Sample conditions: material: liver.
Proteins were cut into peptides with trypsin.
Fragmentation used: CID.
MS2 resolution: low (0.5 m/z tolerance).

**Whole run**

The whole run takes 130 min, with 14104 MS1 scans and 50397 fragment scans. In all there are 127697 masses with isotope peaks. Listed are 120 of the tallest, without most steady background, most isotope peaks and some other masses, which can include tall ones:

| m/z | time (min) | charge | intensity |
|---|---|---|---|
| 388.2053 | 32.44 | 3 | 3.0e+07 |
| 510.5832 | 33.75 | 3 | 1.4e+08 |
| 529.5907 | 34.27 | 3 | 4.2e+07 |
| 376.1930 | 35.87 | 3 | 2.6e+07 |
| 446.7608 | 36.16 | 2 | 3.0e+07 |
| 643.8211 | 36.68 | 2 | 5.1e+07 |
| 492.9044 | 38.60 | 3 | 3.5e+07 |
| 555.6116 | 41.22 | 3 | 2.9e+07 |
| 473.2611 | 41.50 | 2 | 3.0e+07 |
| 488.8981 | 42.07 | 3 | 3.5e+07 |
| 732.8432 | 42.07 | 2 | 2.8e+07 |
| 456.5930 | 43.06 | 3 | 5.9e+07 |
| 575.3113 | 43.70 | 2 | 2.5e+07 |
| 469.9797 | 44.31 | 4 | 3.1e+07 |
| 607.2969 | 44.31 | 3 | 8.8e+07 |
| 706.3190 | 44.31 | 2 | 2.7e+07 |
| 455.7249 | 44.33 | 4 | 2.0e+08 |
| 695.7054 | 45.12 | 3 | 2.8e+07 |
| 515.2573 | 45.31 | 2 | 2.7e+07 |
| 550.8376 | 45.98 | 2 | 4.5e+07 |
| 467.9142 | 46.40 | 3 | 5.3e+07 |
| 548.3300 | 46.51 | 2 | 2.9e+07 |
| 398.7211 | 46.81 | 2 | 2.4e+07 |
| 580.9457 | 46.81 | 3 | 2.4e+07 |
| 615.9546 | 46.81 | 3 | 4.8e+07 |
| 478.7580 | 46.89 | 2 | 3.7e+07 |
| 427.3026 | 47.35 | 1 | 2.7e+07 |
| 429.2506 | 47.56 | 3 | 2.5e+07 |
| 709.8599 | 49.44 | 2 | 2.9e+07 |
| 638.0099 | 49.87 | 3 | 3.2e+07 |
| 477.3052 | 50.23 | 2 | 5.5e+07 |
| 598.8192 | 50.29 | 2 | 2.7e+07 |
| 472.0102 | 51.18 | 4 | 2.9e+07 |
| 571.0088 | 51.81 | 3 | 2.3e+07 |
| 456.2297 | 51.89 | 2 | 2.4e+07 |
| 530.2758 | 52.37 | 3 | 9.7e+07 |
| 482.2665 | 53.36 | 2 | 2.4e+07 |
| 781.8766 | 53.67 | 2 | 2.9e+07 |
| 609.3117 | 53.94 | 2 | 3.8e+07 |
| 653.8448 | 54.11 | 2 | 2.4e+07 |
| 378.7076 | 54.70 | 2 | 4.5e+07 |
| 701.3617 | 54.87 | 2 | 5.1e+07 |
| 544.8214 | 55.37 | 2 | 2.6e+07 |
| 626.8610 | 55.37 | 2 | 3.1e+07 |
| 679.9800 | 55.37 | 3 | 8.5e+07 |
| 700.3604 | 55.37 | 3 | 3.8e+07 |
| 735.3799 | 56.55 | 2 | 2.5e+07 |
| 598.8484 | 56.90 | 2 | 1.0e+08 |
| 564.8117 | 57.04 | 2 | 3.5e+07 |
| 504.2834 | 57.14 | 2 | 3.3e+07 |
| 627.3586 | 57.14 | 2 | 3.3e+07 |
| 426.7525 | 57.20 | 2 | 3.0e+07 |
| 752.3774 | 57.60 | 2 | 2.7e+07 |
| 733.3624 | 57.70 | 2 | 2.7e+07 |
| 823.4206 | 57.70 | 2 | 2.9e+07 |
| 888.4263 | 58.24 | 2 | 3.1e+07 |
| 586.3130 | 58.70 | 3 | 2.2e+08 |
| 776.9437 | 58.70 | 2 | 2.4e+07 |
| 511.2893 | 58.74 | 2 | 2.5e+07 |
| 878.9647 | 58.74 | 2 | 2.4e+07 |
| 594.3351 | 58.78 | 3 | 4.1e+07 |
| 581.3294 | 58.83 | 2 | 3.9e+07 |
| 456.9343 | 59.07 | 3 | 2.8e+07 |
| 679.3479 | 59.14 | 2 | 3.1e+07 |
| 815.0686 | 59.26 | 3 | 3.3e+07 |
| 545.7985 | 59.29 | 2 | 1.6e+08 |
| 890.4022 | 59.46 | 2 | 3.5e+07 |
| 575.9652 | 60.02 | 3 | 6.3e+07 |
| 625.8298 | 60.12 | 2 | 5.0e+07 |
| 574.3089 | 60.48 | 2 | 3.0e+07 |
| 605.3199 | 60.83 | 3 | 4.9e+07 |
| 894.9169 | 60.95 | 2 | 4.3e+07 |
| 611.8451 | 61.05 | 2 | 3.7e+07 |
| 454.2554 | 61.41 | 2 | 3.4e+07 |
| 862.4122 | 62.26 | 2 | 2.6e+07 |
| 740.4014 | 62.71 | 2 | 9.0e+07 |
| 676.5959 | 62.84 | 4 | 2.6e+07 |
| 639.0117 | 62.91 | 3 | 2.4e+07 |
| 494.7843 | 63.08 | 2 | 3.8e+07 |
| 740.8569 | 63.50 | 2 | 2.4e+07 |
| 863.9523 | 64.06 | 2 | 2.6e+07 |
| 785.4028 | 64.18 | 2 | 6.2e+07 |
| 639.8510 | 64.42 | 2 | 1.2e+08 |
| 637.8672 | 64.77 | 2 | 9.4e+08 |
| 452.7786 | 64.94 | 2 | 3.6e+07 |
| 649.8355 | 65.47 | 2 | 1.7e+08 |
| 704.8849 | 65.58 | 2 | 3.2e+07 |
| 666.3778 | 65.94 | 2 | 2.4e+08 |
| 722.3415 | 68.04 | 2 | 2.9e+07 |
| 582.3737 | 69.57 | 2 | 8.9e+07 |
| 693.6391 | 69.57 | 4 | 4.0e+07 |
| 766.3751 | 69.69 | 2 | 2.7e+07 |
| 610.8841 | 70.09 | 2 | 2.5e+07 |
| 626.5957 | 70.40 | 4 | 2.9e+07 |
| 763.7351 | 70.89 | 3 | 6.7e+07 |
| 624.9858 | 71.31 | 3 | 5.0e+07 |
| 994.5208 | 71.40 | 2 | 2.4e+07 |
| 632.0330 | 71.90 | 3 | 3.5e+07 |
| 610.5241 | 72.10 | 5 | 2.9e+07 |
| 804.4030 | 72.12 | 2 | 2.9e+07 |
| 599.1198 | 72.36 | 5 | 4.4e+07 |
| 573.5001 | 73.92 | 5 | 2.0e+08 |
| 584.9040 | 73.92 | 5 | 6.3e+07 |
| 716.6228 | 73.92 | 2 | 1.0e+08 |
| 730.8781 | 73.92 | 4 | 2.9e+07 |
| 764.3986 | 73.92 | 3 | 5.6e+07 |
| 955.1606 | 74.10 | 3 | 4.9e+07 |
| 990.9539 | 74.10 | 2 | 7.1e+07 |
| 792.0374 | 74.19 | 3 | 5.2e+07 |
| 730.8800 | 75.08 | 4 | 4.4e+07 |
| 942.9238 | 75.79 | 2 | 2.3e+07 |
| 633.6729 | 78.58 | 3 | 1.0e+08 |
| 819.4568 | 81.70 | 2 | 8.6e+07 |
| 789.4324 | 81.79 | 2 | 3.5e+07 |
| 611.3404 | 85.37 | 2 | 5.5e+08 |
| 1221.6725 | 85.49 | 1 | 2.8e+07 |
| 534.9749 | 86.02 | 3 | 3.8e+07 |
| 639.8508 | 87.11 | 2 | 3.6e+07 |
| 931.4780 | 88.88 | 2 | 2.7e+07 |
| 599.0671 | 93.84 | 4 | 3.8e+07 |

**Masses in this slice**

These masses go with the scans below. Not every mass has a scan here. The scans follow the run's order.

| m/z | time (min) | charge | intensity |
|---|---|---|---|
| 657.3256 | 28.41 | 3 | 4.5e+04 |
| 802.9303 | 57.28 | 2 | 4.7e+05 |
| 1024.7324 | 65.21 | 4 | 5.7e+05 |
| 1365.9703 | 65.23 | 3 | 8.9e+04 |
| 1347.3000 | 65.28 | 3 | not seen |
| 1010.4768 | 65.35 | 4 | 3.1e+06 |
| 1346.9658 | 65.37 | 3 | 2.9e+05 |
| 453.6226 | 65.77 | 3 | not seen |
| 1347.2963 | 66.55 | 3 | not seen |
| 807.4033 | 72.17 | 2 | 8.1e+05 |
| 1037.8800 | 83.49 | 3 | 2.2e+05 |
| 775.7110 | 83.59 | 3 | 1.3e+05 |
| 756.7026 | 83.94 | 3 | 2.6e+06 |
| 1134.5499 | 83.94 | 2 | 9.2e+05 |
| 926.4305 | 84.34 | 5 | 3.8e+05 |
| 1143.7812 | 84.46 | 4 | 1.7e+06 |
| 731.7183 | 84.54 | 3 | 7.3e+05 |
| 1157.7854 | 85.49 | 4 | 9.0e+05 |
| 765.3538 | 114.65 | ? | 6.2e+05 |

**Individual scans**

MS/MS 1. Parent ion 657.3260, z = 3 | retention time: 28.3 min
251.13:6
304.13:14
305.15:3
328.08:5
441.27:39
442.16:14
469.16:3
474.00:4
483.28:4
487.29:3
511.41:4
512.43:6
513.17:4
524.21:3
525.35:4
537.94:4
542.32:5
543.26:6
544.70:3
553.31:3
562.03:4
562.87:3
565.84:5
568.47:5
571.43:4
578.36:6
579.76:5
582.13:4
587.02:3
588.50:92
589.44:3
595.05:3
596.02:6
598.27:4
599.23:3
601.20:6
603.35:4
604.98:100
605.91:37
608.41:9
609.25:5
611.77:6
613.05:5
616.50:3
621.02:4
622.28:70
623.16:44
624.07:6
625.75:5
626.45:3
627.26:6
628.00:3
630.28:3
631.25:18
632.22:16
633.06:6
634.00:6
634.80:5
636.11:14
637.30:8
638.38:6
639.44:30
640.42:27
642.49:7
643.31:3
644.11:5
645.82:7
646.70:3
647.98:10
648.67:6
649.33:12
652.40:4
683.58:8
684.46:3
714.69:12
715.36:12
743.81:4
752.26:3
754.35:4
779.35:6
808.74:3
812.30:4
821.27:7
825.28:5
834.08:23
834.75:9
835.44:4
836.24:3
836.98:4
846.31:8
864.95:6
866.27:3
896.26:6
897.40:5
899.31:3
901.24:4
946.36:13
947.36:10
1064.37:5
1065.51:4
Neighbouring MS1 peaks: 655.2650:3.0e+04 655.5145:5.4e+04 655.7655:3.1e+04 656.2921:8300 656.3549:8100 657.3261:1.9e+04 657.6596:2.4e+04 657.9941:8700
Candidate sequences: {"KIKD[Carbamidomethyl]PDAAKPEDWDER": "25%", "KIK[Carbamidomethyl]DPDAAKPEDWDER": "20%", "[Carbamidomethyl]-KIKDPDAAKPEDWDER": "15%", "K[Carbamidomethyl]IKDPDAAKPEDWDER": "5%"}
The peaks do not settle the modification site.
Assigned peaks (first sequence): 304.13 -> y(2) +ER; 604.98 -> y(4) +WD; 946.36 -> y(7) +PED; 714.69 -> y(12)(2+); 542.32 -> b(4); 639.44 -> b(5) +P; 754.35 -> b(6) +D; 834.08 -> b(14)(2+); 622.28 -> b(5)-NH3; 605.91 -> y(4)+i

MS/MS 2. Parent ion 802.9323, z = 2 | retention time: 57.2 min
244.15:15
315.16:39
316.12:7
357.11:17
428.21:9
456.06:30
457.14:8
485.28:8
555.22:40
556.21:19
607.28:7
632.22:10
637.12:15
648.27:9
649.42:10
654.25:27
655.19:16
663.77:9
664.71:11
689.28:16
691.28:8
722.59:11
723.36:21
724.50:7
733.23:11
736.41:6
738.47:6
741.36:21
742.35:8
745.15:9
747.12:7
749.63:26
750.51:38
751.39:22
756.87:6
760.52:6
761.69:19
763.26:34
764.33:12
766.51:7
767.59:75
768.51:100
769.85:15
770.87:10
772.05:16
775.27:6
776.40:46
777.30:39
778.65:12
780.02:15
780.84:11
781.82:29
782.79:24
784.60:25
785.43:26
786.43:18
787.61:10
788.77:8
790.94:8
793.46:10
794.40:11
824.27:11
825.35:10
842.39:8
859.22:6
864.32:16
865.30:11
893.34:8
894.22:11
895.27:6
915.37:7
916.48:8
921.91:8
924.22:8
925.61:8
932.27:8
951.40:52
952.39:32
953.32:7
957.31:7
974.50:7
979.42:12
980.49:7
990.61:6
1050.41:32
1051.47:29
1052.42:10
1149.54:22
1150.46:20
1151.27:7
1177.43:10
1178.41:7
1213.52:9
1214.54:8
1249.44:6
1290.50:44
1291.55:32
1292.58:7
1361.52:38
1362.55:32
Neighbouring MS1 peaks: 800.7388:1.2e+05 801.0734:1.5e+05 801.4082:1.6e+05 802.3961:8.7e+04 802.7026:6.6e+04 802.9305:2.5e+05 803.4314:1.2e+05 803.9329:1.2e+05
Candidate sequences: {"[Carbamidomethyl]-LDAVVVSTDYGLAPK": "75%"}
Assigned peaks: 244.15 -> y(2) +PK; 315.16 -> y(3) +A; 428.21 -> y(4) +L; 485.28 -> y(5) +G; 648.27 -> y(6) +Y; 763.26 -> y(7) +D; 864.32 -> y(8) +T; 951.40 -> y(9) +S; 1050.41 -> y(10) +V; 1149.54 -> y(11) +V; 357.11 -> b(3) +[Carbamidomethyl]-LDA; 456.06 -> b(4) +V; 555.22 -> b(5) +V; 654.25 -> b(6) +V; 741.36 -> b(7) +S; 842.39 -> b(8) +T; 957.31 -> b(9) +D; 1177.43 -> b(11) +YG; 1290.50 -> b(12) +L; 1361.52 -> b(13) +A; 723.36 -> b(7)-H2O; 824.27 -> b(8)-H2O; 457.14 -> b(4)+i; 556.21 -> b(5)+i; 724.50 -> b(7)-H2O+i; 742.35 -> b(7)+i; 764.33 -> y(7)+i; 865.30 -> y(8)+i; 952.39 -> y(9)+i; 1178.41 -> b(11)+i; 1291.55 -> b(12)+i; 1362.55 -> b(13)+i

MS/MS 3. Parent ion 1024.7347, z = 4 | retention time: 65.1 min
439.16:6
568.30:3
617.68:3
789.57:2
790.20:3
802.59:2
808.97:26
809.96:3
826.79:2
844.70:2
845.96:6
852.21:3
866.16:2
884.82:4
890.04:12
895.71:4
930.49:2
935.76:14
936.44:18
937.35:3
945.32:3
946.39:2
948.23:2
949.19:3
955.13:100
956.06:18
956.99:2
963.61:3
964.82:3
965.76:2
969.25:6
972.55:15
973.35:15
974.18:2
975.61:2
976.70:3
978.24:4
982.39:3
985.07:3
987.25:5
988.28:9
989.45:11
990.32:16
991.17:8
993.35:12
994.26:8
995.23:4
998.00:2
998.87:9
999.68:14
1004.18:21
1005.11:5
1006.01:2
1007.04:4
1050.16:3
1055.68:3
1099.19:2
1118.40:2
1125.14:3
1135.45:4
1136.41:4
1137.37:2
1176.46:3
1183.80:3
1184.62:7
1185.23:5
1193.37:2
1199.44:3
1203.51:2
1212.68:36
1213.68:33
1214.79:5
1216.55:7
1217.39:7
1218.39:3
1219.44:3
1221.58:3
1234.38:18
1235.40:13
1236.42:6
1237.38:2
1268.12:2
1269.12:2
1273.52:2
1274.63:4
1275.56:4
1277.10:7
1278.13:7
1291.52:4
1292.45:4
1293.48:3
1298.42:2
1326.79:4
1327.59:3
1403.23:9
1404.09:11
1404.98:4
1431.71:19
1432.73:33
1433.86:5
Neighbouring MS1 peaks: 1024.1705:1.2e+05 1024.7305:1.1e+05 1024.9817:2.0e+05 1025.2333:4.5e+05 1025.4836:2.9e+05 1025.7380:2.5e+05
Candidate sequences: unassigned

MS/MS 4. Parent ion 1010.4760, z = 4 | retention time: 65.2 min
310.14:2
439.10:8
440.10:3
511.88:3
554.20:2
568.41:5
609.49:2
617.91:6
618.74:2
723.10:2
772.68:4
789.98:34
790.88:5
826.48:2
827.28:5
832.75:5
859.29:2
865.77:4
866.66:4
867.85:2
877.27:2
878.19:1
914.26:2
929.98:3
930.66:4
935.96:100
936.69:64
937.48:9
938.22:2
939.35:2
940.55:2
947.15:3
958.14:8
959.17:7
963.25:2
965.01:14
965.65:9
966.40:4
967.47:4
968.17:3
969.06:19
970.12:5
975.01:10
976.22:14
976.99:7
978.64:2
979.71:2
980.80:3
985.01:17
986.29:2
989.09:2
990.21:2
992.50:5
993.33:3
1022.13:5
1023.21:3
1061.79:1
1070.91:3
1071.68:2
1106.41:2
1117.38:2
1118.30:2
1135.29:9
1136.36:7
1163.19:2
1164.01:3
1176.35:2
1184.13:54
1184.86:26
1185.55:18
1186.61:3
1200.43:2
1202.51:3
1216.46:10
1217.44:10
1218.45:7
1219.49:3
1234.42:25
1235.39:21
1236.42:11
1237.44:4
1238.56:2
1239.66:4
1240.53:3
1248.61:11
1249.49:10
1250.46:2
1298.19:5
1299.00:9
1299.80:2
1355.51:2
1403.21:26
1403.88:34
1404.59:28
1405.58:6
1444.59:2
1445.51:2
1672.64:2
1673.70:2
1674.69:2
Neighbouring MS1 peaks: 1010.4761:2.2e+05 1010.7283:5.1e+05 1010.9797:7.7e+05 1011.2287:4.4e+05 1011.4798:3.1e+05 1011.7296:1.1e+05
Candidate sequences: {"YASIC[Carbamidomethyl]QQNGLVPIVEPEVLPDGDHDLEHC[Carbamidomethyl]QYVSEK": "90%"}
Assigned peaks: 1070.91 -> y(18)(2+); 1184.13 -> y(20)(2+) +PE; 789.98 -> y(20)(3+); 1248.61 -> y(21)(2+) +E; 1403.21 -> y(24)(2+) +PIV; 935.96 -> y(24)(3+); 969.06 -> y(25)(3+) +V; 723.10 -> b(6); 1022.13 -> b(9) +QNG; 1234.42 -> b(11) +LV; 1444.59 -> b(13) +PI; 1672.64 -> b(15) +VE; 947.15 -> b(8)-H2O; 1117.38 -> b(10)-H2O; 1118.30 -> b(10)-NH3; 1216.46 -> b(11)-H2O; 1217.44 -> b(11)-NH3; 965.01 -> y(16)(2+) or b(8); 1135.29 -> b(10) or y(19)(2+); 1023.21 -> b(9)+i; 1218.45 -> b(11)-NH3+i; 1235.39 -> b(11)+i; 1445.51 -> b(13)+i; 1673.70 -> b(15)+i

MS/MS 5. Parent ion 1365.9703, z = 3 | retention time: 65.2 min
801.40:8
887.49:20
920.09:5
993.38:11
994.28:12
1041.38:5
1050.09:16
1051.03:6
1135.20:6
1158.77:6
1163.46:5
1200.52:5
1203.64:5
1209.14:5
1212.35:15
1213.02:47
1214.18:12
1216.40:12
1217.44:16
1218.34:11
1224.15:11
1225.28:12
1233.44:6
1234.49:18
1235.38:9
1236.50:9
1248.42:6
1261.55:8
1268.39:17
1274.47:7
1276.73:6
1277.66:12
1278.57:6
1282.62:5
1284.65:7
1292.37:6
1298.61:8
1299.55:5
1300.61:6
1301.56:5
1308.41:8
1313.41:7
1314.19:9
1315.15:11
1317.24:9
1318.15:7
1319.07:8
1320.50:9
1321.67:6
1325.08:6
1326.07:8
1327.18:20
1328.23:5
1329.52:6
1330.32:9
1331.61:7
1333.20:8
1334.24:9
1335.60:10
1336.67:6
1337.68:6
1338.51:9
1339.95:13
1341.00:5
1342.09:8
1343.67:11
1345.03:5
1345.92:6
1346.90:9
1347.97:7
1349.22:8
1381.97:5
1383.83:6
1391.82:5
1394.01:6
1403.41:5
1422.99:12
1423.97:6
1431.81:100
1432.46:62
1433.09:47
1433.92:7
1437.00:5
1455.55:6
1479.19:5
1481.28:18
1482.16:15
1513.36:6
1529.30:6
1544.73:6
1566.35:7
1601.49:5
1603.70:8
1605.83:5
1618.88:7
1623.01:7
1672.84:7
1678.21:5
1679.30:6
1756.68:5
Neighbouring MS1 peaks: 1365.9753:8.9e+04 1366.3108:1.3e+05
Candidate sequences: {"YASIC[Carbamidomethyl]QQNGLVPIVEPEVLPDGDHDLEH[Carbamidomethyl]C[Carbamidomethyl]QYVSEK": "20%", "YASIC[Carbamidomethyl]QQNGLVPIVEPEVLPDGDHDLEHC[Carbamidomethyl]QYVSE[Carbamidomethyl]K": "5%"}
The peaks do not settle the modification site.
Assigned peaks (first sequence): 887.49 -> y(14)(2+); 993.38 -> y(16)(2+) +PD; 1050.09 -> y(17)(2+) +L; 1213.02 -> y(20)(2+) +PEV; 1431.81 -> y(24)(2+); 1481.28 -> y(25)(2+) +V; 1566.35 -> y(27)(2+) +GL; 1234.49 -> b(11); 1672.84 -> b(15); 1235.38 -> b(11)+i

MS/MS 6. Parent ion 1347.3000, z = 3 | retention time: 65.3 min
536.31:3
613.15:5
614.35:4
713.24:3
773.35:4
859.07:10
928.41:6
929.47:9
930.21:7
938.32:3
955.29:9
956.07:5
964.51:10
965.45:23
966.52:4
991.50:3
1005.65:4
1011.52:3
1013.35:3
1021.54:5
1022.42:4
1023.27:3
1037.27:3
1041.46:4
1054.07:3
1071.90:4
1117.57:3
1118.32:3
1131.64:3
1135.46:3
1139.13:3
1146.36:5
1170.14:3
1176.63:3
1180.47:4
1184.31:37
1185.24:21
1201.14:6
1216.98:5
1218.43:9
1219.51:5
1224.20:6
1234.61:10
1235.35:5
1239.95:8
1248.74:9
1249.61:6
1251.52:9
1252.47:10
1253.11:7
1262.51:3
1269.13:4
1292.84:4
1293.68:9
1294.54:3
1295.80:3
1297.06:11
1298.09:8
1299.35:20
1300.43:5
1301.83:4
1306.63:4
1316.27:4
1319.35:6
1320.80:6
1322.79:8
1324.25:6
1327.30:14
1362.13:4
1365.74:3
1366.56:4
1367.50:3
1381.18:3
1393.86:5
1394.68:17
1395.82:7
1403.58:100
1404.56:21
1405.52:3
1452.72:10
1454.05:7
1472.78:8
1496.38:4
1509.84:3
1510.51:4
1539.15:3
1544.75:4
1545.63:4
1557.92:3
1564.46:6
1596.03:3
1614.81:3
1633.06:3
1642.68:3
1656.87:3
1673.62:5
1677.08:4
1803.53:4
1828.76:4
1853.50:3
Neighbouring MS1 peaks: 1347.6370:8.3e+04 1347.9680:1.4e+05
Candidate sequences: {"YASIC[Carbamidomethyl]QQNGLVPIVEPEVLPDGDHDLEHC[Carbamidomethyl]QYVSEK isolated at M+1": "60%", "YASIC[Carbamidomethyl]QQN[Deamidated]GLVPIVEPEVLPDGDHDLEHC[Carbamidomethyl]QYVSEK": "20%"}
Assigned peaks (first sequence): 1544.75 -> y(12); 859.07 -> y(14)(2+) +GD; 1021.54 -> y(17)(2+) +LPD; 1184.31 -> y(20)(2+) +PEV; 1248.74 -> y(21)(2+) +E; 1403.58 -> y(24)(2+) +PIV; 1452.72 -> y(25)(2+) +V; 965.45 -> b(8); 1234.61 -> b(11) +GLV; 966.52 -> b(8)+i; 1545.63 -> y(12)+i

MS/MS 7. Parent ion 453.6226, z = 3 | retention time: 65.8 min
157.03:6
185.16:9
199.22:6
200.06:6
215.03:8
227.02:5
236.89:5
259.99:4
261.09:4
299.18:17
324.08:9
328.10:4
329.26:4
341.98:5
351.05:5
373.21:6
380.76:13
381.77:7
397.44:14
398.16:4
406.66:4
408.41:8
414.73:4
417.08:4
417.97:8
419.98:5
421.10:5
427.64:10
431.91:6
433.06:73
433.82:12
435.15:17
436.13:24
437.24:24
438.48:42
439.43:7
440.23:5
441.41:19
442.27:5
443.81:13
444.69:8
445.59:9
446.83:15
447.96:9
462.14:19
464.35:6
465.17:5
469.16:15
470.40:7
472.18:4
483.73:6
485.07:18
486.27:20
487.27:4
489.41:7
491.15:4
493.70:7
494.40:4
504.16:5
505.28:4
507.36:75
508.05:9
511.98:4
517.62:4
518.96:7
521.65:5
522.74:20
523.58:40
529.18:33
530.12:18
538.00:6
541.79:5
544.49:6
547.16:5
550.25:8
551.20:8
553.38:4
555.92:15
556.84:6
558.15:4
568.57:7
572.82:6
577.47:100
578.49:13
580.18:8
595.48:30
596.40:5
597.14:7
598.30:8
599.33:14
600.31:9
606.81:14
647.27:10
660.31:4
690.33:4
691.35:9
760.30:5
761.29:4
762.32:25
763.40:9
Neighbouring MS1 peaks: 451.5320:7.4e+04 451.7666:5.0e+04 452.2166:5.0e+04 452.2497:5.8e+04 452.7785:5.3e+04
Candidate sequences: {"[Carbamidomethyl]-RALAQYLLLLK": "70%"}
Assigned peaks: 373.21 -> y(3) +LLK; 486.27 -> y(4) +L; 599.33 -> y(5) +L; 762.32 -> y(6) +Y; 445.59 -> y(7)(2+) +Q; 398.16 -> b(3) +[Carbamidomethyl]-RAL; 469.16 -> b(4) +A; 299.18 -> b(5)(2+) +Q; 760.30 -> b(6) +Y; 380.76 -> b(6)(2+); 550.25 -> b(9)(2+) +LLL; 606.81 -> b(10)(2+) +L; 487.27 -> y(4)+i; 763.40 -> y(6)+i

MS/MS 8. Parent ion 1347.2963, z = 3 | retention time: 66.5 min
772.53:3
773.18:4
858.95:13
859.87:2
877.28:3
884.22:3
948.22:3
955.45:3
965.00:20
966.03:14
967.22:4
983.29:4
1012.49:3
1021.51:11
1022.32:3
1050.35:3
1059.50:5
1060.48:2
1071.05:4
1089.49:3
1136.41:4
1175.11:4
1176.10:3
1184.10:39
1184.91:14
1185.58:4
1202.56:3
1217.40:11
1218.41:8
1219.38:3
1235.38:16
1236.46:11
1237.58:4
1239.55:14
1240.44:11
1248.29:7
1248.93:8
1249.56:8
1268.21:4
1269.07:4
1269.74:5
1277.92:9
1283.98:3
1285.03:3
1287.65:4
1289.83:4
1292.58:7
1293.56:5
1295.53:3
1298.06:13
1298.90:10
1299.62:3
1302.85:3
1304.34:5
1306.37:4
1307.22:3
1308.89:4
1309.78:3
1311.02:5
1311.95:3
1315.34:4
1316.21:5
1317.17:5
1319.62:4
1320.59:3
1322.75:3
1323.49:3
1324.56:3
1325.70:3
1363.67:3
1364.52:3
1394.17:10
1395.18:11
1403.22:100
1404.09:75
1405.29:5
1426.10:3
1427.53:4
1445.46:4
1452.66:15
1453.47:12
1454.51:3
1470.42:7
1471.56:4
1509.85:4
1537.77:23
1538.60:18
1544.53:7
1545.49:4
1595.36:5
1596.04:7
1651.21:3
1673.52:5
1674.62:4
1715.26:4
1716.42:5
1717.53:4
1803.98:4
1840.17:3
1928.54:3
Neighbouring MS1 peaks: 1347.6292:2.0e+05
Compared with scan 4, this peptide measures about 0.99 Da heavier. Shared peaks include scan 4's y(18)(2+), y(20)(2+) and y(24)(2+).
Candidate sequences: {"YASIC[Carbamidomethyl]QQN[Deamidated]GLVPIVEPEVLPDGDHDLEHC[Carbamidomethyl]QYVSEK": "85%"}
Assigned peaks: 1050.35 -> y(8); 1292.58 -> y(10) +LE; 858.95 -> y(14)(2+); 965.00 -> y(16)(2+) +PD; 1021.51 -> y(17)(2+) +L; 1071.05 -> y(18)(2+) +V; 1184.10 -> y(20)(2+) +PE; 1298.06 -> y(22)(2+) +VE; 1403.22 -> y(24)(2+) +PI; 1452.66 -> y(25)(2+) +V; 1537.77 -> y(27)(2+) +GL; 1595.36 -> y(28)(2+) +N[Deamidated]; 1136.41 -> b(10); 1235.38 -> b(11) +V; 1317.17 -> b(24)(2+); 1394.17 -> y(24)-H2O(2+); 1239.55 -> b(23)-H2O(2+) or y(21)-H2O(2+); 1248.93 -> b(23)(2+) or y(21)(2+); 1236.46 -> b(11)+i; 1293.56 -> y(10)+i

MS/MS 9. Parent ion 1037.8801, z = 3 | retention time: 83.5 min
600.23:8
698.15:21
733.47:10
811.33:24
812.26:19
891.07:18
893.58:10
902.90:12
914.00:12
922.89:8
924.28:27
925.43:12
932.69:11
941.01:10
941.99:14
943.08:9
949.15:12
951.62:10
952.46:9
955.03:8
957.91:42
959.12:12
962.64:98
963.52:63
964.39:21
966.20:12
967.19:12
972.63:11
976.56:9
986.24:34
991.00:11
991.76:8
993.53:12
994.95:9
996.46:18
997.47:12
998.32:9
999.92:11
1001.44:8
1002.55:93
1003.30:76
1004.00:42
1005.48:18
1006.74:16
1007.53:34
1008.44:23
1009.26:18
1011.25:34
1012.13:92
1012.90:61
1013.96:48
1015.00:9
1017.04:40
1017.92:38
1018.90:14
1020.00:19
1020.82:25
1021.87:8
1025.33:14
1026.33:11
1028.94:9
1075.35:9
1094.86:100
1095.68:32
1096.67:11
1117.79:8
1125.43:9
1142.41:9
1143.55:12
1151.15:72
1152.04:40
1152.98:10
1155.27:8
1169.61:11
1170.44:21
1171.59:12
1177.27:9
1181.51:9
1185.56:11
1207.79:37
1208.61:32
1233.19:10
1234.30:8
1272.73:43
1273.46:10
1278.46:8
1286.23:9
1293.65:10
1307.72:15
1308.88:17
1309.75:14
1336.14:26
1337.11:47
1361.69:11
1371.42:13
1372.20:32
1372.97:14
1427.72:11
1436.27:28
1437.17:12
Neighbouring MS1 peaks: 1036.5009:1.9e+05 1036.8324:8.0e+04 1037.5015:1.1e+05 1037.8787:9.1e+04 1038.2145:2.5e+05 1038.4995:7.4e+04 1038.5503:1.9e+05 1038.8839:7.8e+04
Candidate sequences: no peptide assigned

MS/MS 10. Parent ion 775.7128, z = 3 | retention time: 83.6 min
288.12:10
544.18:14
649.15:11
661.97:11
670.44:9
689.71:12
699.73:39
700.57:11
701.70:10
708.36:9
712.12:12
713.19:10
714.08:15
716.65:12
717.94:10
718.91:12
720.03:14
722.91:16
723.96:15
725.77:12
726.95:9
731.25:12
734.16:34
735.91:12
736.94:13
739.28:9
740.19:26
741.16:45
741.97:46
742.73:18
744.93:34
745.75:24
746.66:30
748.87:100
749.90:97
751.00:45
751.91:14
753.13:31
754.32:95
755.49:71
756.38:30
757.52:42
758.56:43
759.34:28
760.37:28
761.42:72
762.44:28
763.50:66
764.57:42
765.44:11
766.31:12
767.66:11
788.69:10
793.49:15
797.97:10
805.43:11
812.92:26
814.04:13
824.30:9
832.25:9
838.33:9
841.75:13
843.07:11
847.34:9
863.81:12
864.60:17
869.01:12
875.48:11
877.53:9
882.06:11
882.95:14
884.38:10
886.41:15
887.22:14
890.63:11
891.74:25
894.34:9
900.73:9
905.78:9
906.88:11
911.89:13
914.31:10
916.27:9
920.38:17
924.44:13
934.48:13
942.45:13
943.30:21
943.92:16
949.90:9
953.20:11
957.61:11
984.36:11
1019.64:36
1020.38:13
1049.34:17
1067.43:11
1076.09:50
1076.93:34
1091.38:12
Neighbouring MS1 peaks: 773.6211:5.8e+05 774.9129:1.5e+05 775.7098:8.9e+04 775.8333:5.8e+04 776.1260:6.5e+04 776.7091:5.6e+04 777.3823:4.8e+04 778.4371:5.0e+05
Candidate sequences: unidentified

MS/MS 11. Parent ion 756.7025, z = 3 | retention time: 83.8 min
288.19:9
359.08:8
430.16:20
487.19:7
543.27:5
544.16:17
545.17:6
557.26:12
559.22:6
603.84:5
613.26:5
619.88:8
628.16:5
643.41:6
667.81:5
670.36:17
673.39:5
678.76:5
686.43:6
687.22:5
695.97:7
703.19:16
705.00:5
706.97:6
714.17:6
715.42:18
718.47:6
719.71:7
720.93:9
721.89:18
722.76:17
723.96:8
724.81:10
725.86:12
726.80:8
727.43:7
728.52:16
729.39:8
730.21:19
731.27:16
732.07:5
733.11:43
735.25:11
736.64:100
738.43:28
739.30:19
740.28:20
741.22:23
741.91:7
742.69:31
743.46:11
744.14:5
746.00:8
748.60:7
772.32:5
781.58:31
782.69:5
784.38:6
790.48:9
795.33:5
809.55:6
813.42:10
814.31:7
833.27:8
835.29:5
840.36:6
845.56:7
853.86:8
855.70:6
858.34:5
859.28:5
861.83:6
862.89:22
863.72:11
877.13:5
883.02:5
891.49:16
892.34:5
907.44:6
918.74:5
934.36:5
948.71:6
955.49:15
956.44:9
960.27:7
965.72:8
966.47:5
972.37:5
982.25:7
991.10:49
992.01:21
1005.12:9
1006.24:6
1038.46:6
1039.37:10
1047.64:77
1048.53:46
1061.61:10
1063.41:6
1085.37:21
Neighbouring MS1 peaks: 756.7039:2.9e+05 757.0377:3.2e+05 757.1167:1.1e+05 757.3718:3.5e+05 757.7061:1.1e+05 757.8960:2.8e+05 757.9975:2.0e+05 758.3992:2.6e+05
Candidate sequences: {"HFDSAYLYQIEEEVGQAIR": "99%"}
Assigned peaks: 288.19 -> y(2) +IR; 544.16 -> y(5) +GQA; 643.41 -> y(6) +V; 772.32 -> y(7) +E; 619.88 -> b(10)(2+); 813.42 -> b(13)(2+) +EEE; 862.89 -> b(14)(2+) +V; 955.49 -> b(16)(2+) +GQ; 991.10 -> b(17)(2+) +A; 1047.64 -> b(18)(2+) +I; 703.19 -> b(6)-H2O; 891.49 -> y(15)(2+) or b(15)(2+); 545.17 -> y(5)+i

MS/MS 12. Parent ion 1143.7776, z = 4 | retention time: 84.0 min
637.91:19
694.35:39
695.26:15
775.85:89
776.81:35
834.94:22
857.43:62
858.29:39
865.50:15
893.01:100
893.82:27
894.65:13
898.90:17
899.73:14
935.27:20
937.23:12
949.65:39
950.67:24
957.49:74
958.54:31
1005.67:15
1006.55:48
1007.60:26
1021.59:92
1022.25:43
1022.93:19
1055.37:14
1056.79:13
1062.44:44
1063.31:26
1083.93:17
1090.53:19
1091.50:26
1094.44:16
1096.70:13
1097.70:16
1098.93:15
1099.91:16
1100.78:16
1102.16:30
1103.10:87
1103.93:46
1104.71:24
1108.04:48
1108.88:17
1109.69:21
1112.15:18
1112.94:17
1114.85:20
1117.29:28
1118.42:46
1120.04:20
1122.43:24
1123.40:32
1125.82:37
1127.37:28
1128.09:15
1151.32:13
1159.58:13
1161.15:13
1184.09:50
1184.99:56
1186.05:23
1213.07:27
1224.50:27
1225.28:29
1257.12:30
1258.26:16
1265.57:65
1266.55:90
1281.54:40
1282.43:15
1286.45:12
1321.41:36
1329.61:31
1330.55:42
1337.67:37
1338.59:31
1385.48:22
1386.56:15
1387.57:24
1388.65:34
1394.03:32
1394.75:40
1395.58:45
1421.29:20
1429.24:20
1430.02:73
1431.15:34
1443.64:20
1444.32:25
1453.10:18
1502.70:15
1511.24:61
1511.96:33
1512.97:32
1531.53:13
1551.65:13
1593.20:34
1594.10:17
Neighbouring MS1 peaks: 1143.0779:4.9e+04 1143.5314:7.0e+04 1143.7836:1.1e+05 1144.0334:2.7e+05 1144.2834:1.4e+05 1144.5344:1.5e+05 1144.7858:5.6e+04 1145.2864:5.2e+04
Candidate sequences: {"RHPYFYAPELLYYAEQYNEILTQC[Carbamidomethyl]C[Carbamidomethyl]AEADKESC[Carbamidomethyl]LTPK isolated at M+1": "45%", "RHPYFYAPELLYYAEQYN[Deamidated]EILTQC[Carbamidomethyl]C[Carbamidomethyl]AEADKESC[Carbamidomethyl]LTPK": "20%", "RHPYFYAPELLYYAEQ[Deamidated]YNEILTQC[Carbamidomethyl]C[Carbamidomethyl]AEADKESC[Carbamidomethyl]LTPK": "15%", "RHPYFYAPELLYYAEQYNEILTQ[Deamidated]C[Carbamidomethyl]C[Carbamidomethyl]AEADKESC[Carbamidomethyl]LTPK": "10%"}
Assigned peaks (first sequence): 1127.37 -> y(19)(2+); 1184.09 -> y(20)(2+) +N; 1265.57 -> y(21)(2+) +Y; 1329.61 -> y(22)(2+) +Q; 1394.03 -> y(23)(2+) +E; 1430.02 -> y(24)(2+) +A; 1511.24 -> y(25)(2+) +Y; 1593.20 -> y(26)(2+) +Y; 935.27 -> b(7); 637.91 -> b(10)(2+) +PEL; 1387.57 -> b(11) +L; 694.35 -> b(11)(2+); 775.85 -> b(12)(2+) +Y; 857.43 -> b(13)(2+) +Y; 893.01 -> b(14)(2+) +A; 957.49 -> b(15)(2+) +E; 1021.59 -> b(16)(2+) +Q; 1103.10 -> b(17)(2+) +Y; 1224.50 -> b(19)(2+) +NE; 1281.54 -> b(20)(2+) +I; 1337.67 -> b(21)(2+) +L; 1062.44 -> y(18)(2+) or y(26)(3+)

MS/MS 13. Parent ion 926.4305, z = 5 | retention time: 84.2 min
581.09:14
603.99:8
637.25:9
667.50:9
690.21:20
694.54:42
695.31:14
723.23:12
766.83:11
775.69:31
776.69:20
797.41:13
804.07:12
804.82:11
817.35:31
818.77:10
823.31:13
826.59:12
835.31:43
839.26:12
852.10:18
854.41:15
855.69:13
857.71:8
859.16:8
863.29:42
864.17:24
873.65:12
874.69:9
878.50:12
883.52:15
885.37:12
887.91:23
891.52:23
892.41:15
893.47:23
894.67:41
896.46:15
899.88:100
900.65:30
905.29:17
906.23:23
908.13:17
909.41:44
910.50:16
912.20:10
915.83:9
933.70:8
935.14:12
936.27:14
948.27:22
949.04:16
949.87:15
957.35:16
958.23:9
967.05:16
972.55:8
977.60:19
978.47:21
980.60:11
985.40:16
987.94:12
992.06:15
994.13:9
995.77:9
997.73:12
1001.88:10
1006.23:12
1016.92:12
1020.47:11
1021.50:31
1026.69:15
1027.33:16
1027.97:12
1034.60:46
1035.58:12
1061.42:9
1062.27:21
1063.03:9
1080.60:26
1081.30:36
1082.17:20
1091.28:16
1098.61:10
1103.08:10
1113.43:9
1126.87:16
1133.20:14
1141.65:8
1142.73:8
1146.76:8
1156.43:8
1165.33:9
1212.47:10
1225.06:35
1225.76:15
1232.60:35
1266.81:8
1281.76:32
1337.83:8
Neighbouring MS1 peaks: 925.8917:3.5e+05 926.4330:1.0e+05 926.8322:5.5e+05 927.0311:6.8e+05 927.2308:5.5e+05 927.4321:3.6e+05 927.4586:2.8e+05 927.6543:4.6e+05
Candidate sequences: {"RHPYFYAPELLYYAEQYNEILTQC[Carbamidomethyl]C[Carbamidomethyl]AEADKE[Carbamidomethyl]SC[Carbamidomethyl]LTPK": "40%", "RHPYFYAPELLYYAEQYNEILTQC[Carbamidomethyl]C[Carbamidomethyl]AEAD[Carbamidomethyl]KESC[Carbamidomethyl]LTPK": "10%", "RHPYFYAPELLYYAEQYNEILTQC[Carbamidomethyl]C[Carbamidomethyl]AE[Carbamidomethyl]ADKESC[Carbamidomethyl]LTPK": "10%", "RHPYFYAPELLYYAEQYNEILTQC[Carbamidomethyl]C[Carbamidomethyl]AEADK[Carbamidomethyl]ESC[Carbamidomethyl]LTPK": "5%"}
The peaks do not settle the modification site.
Assigned peaks (first sequence): 891.52 -> y(7); 1034.60 -> y(17)(2+); 1091.28 -> y(18)(2+) +I; 972.55 -> y(24)(3+); 1081.30 -> y(26)(3+) +YY; 1156.43 -> y(28)(3+) +LL; 694.54 -> b(11)(2+); 1021.50 -> b(16)(2+); 1225.06 -> b(19)(2+) +YNE; 863.29 -> y(21)(3+) or y(14)(2+); 1337.83 -> b(21)(2+) or b(32)(3+); 892.41 -> y(7)+i

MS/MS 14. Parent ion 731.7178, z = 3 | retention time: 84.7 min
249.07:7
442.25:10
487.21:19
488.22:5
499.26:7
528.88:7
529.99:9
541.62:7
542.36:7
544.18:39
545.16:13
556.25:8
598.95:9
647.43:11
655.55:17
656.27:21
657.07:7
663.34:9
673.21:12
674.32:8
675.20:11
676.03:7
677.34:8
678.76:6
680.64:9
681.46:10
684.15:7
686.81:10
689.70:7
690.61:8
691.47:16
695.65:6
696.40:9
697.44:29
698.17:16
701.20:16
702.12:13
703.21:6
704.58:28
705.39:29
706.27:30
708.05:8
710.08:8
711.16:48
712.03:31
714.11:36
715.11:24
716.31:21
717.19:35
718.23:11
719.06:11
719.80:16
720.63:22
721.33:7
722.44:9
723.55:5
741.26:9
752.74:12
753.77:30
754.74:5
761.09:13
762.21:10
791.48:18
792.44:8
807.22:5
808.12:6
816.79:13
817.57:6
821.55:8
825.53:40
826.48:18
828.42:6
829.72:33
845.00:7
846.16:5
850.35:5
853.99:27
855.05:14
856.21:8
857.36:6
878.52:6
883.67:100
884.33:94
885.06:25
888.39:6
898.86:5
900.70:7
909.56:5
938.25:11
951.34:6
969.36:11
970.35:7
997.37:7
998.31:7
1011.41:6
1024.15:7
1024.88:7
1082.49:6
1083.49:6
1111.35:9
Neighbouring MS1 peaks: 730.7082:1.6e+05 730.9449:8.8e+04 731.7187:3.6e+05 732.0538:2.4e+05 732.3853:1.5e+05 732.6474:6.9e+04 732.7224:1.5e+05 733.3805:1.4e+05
Candidate sequences: {"DGLKDIVDLLNNPLEGPDQK": "99%"}
Assigned peaks: 487.21 -> y(4); 544.18 -> y(5) +G; 673.21 -> y(6) +E; 883.67 -> y(8) +PL; 442.25 -> y(8)(2+); 997.37 -> y(9) +N; 1111.35 -> y(10) +N; 556.25 -> y(10)(2+); 741.26 -> b(7); 969.36 -> b(9) +DL; 1082.49 -> b(10) +L; 598.95 -> b(11)(2+) +N; 704.58 -> b(13)(2+) +NP; 761.09 -> b(14)(2+) +L; 825.53 -> b(15)(2+) +E; 853.99 -> b(16)(2+) +G; 1024.15 -> b(19)(2+) +PDQ; 656.27 -> y(6)-NH3 or b(12)(2+); 488.22 -> y(4)+i; 545.16 -> y(5)+i; 970.35 -> b(9)+i; 1083.49 -> b(10)+i

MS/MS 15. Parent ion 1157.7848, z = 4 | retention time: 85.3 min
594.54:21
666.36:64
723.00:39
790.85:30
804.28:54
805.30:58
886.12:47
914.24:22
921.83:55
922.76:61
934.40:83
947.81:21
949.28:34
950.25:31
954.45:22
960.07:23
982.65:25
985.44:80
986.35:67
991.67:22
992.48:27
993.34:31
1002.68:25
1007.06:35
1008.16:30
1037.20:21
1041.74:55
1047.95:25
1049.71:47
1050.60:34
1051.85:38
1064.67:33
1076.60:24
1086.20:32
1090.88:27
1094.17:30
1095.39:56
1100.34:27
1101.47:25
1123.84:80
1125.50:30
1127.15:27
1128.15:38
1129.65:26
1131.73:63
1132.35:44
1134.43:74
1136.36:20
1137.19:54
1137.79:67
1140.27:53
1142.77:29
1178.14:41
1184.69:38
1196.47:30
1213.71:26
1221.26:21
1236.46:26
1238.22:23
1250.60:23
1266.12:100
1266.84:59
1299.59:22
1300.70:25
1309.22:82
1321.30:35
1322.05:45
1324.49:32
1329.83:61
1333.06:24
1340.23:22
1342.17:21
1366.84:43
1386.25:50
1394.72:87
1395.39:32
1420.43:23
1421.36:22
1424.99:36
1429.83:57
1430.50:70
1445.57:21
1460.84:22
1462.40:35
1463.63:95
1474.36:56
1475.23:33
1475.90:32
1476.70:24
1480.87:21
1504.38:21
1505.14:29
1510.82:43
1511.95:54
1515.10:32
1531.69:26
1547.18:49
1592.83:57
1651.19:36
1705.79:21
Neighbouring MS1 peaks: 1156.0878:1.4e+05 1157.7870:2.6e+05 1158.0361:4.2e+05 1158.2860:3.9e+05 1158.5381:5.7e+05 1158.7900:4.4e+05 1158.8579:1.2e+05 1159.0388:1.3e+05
Candidate sequences: {"[Carbamidomethyl]-RHPYFYAPELLYYAEQYNEILTQC[Carbamidomethyl]C[Carbamidomethyl]AEADKESC[Carbamidomethyl]LTPK": "40%", "RH[Carbamidomethyl]PYFYAPELLYYAEQYNEILTQC[Carbamidomethyl]C[Carbamidomethyl]AEADKESC[Carbamidomethyl]LTPK": "15%"}
The peaks do not settle the modification site.
Assigned peaks (first sequence): 1127.15 -> y(19)(2+); 1329.83 -> y(22)(2+) +QYN; 1429.83 -> y(24)(2+) +AE; 1592.83 -> y(26)(2+) +YY; 1705.79 -> y(28)(2+) +LL; 1137.79 -> y(28)(3+); 1340.23 -> y(33)(3+); 992.48 -> b(7); 666.36 -> b(10)(2+) +PEL; 723.00 -> b(11)(2+) +L; 886.12 -> b(13)(2+) +YY; 1480.87 -> b(23)(2+); 1300.70 -> b(20)-H2O(2+)

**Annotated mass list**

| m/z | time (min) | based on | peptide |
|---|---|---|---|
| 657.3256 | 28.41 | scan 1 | KIKD[Carbamidomethyl]PDAAKPEDWDER (only a guess) |
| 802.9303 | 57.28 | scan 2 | [Carbamidomethyl]-LDAVVVSTDYGLAPK (uncertain) |
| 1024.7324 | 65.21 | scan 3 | unknown |
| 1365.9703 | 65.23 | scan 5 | YASIC[Carbamidomethyl]QQNGLVPIVEPEVLPDGDHDLEH[Carbamidomethyl]C[Carbamidomethyl]QYVSEK (only a guess) |
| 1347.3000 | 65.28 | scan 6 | YASIC[Carbamidomethyl]QQNGLVPIVEPEVLPDGDHDLEHC[Carbamidomethyl]QYVSEK isolated at M+1 (uncertain) |
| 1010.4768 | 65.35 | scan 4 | YASIC[Carbamidomethyl]QQNGLVPIVEPEVLPDGDHDLEHC[Carbamidomethyl]QYVSEK |
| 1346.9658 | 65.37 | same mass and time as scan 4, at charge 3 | YASIC[Carbamidomethyl]QQNGLVPIVEPEVLPDGDHDLEHC[Carbamidomethyl]QYVSEK |
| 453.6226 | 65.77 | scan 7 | [Carbamidomethyl]-RALAQYLLLLK (uncertain) |
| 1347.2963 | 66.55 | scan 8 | YASIC[Carbamidomethyl]QQN[Deamidated]GLVPIVEPEVLPDGDHDLEHC[Carbamidomethyl]QYVSEK |
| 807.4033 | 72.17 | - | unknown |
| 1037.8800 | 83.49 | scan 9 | unknown |
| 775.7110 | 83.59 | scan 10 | unknown |
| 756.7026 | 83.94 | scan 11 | HFDSAYLYQIEEEVGQAIR |
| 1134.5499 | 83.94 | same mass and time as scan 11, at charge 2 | HFDSAYLYQIEEEVGQAIR |
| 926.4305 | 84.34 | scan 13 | RHPYFYAPELLYYAEQYNEILTQC[Carbamidomethyl]C[Carbamidomethyl]AEADKE[Carbamidomethyl]SC[Carbamidomethyl]LTPK (only a guess) |
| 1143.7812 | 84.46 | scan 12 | RHPYFYAPELLYYAEQYNEILTQC[Carbamidomethyl]C[Carbamidomethyl]AEADKESC[Carbamidomethyl]LTPK isolated at M+1 (modification uncertain) |
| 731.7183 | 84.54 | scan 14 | DGLKDIVDLLNNPLEGPDQK |
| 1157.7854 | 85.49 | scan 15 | [Carbamidomethyl]-RHPYFYAPELLYYAEQYNEILTQC[Carbamidomethyl]C[Carbamidomethyl]AEADKESC[Carbamidomethyl]LTPK (only a guess) |
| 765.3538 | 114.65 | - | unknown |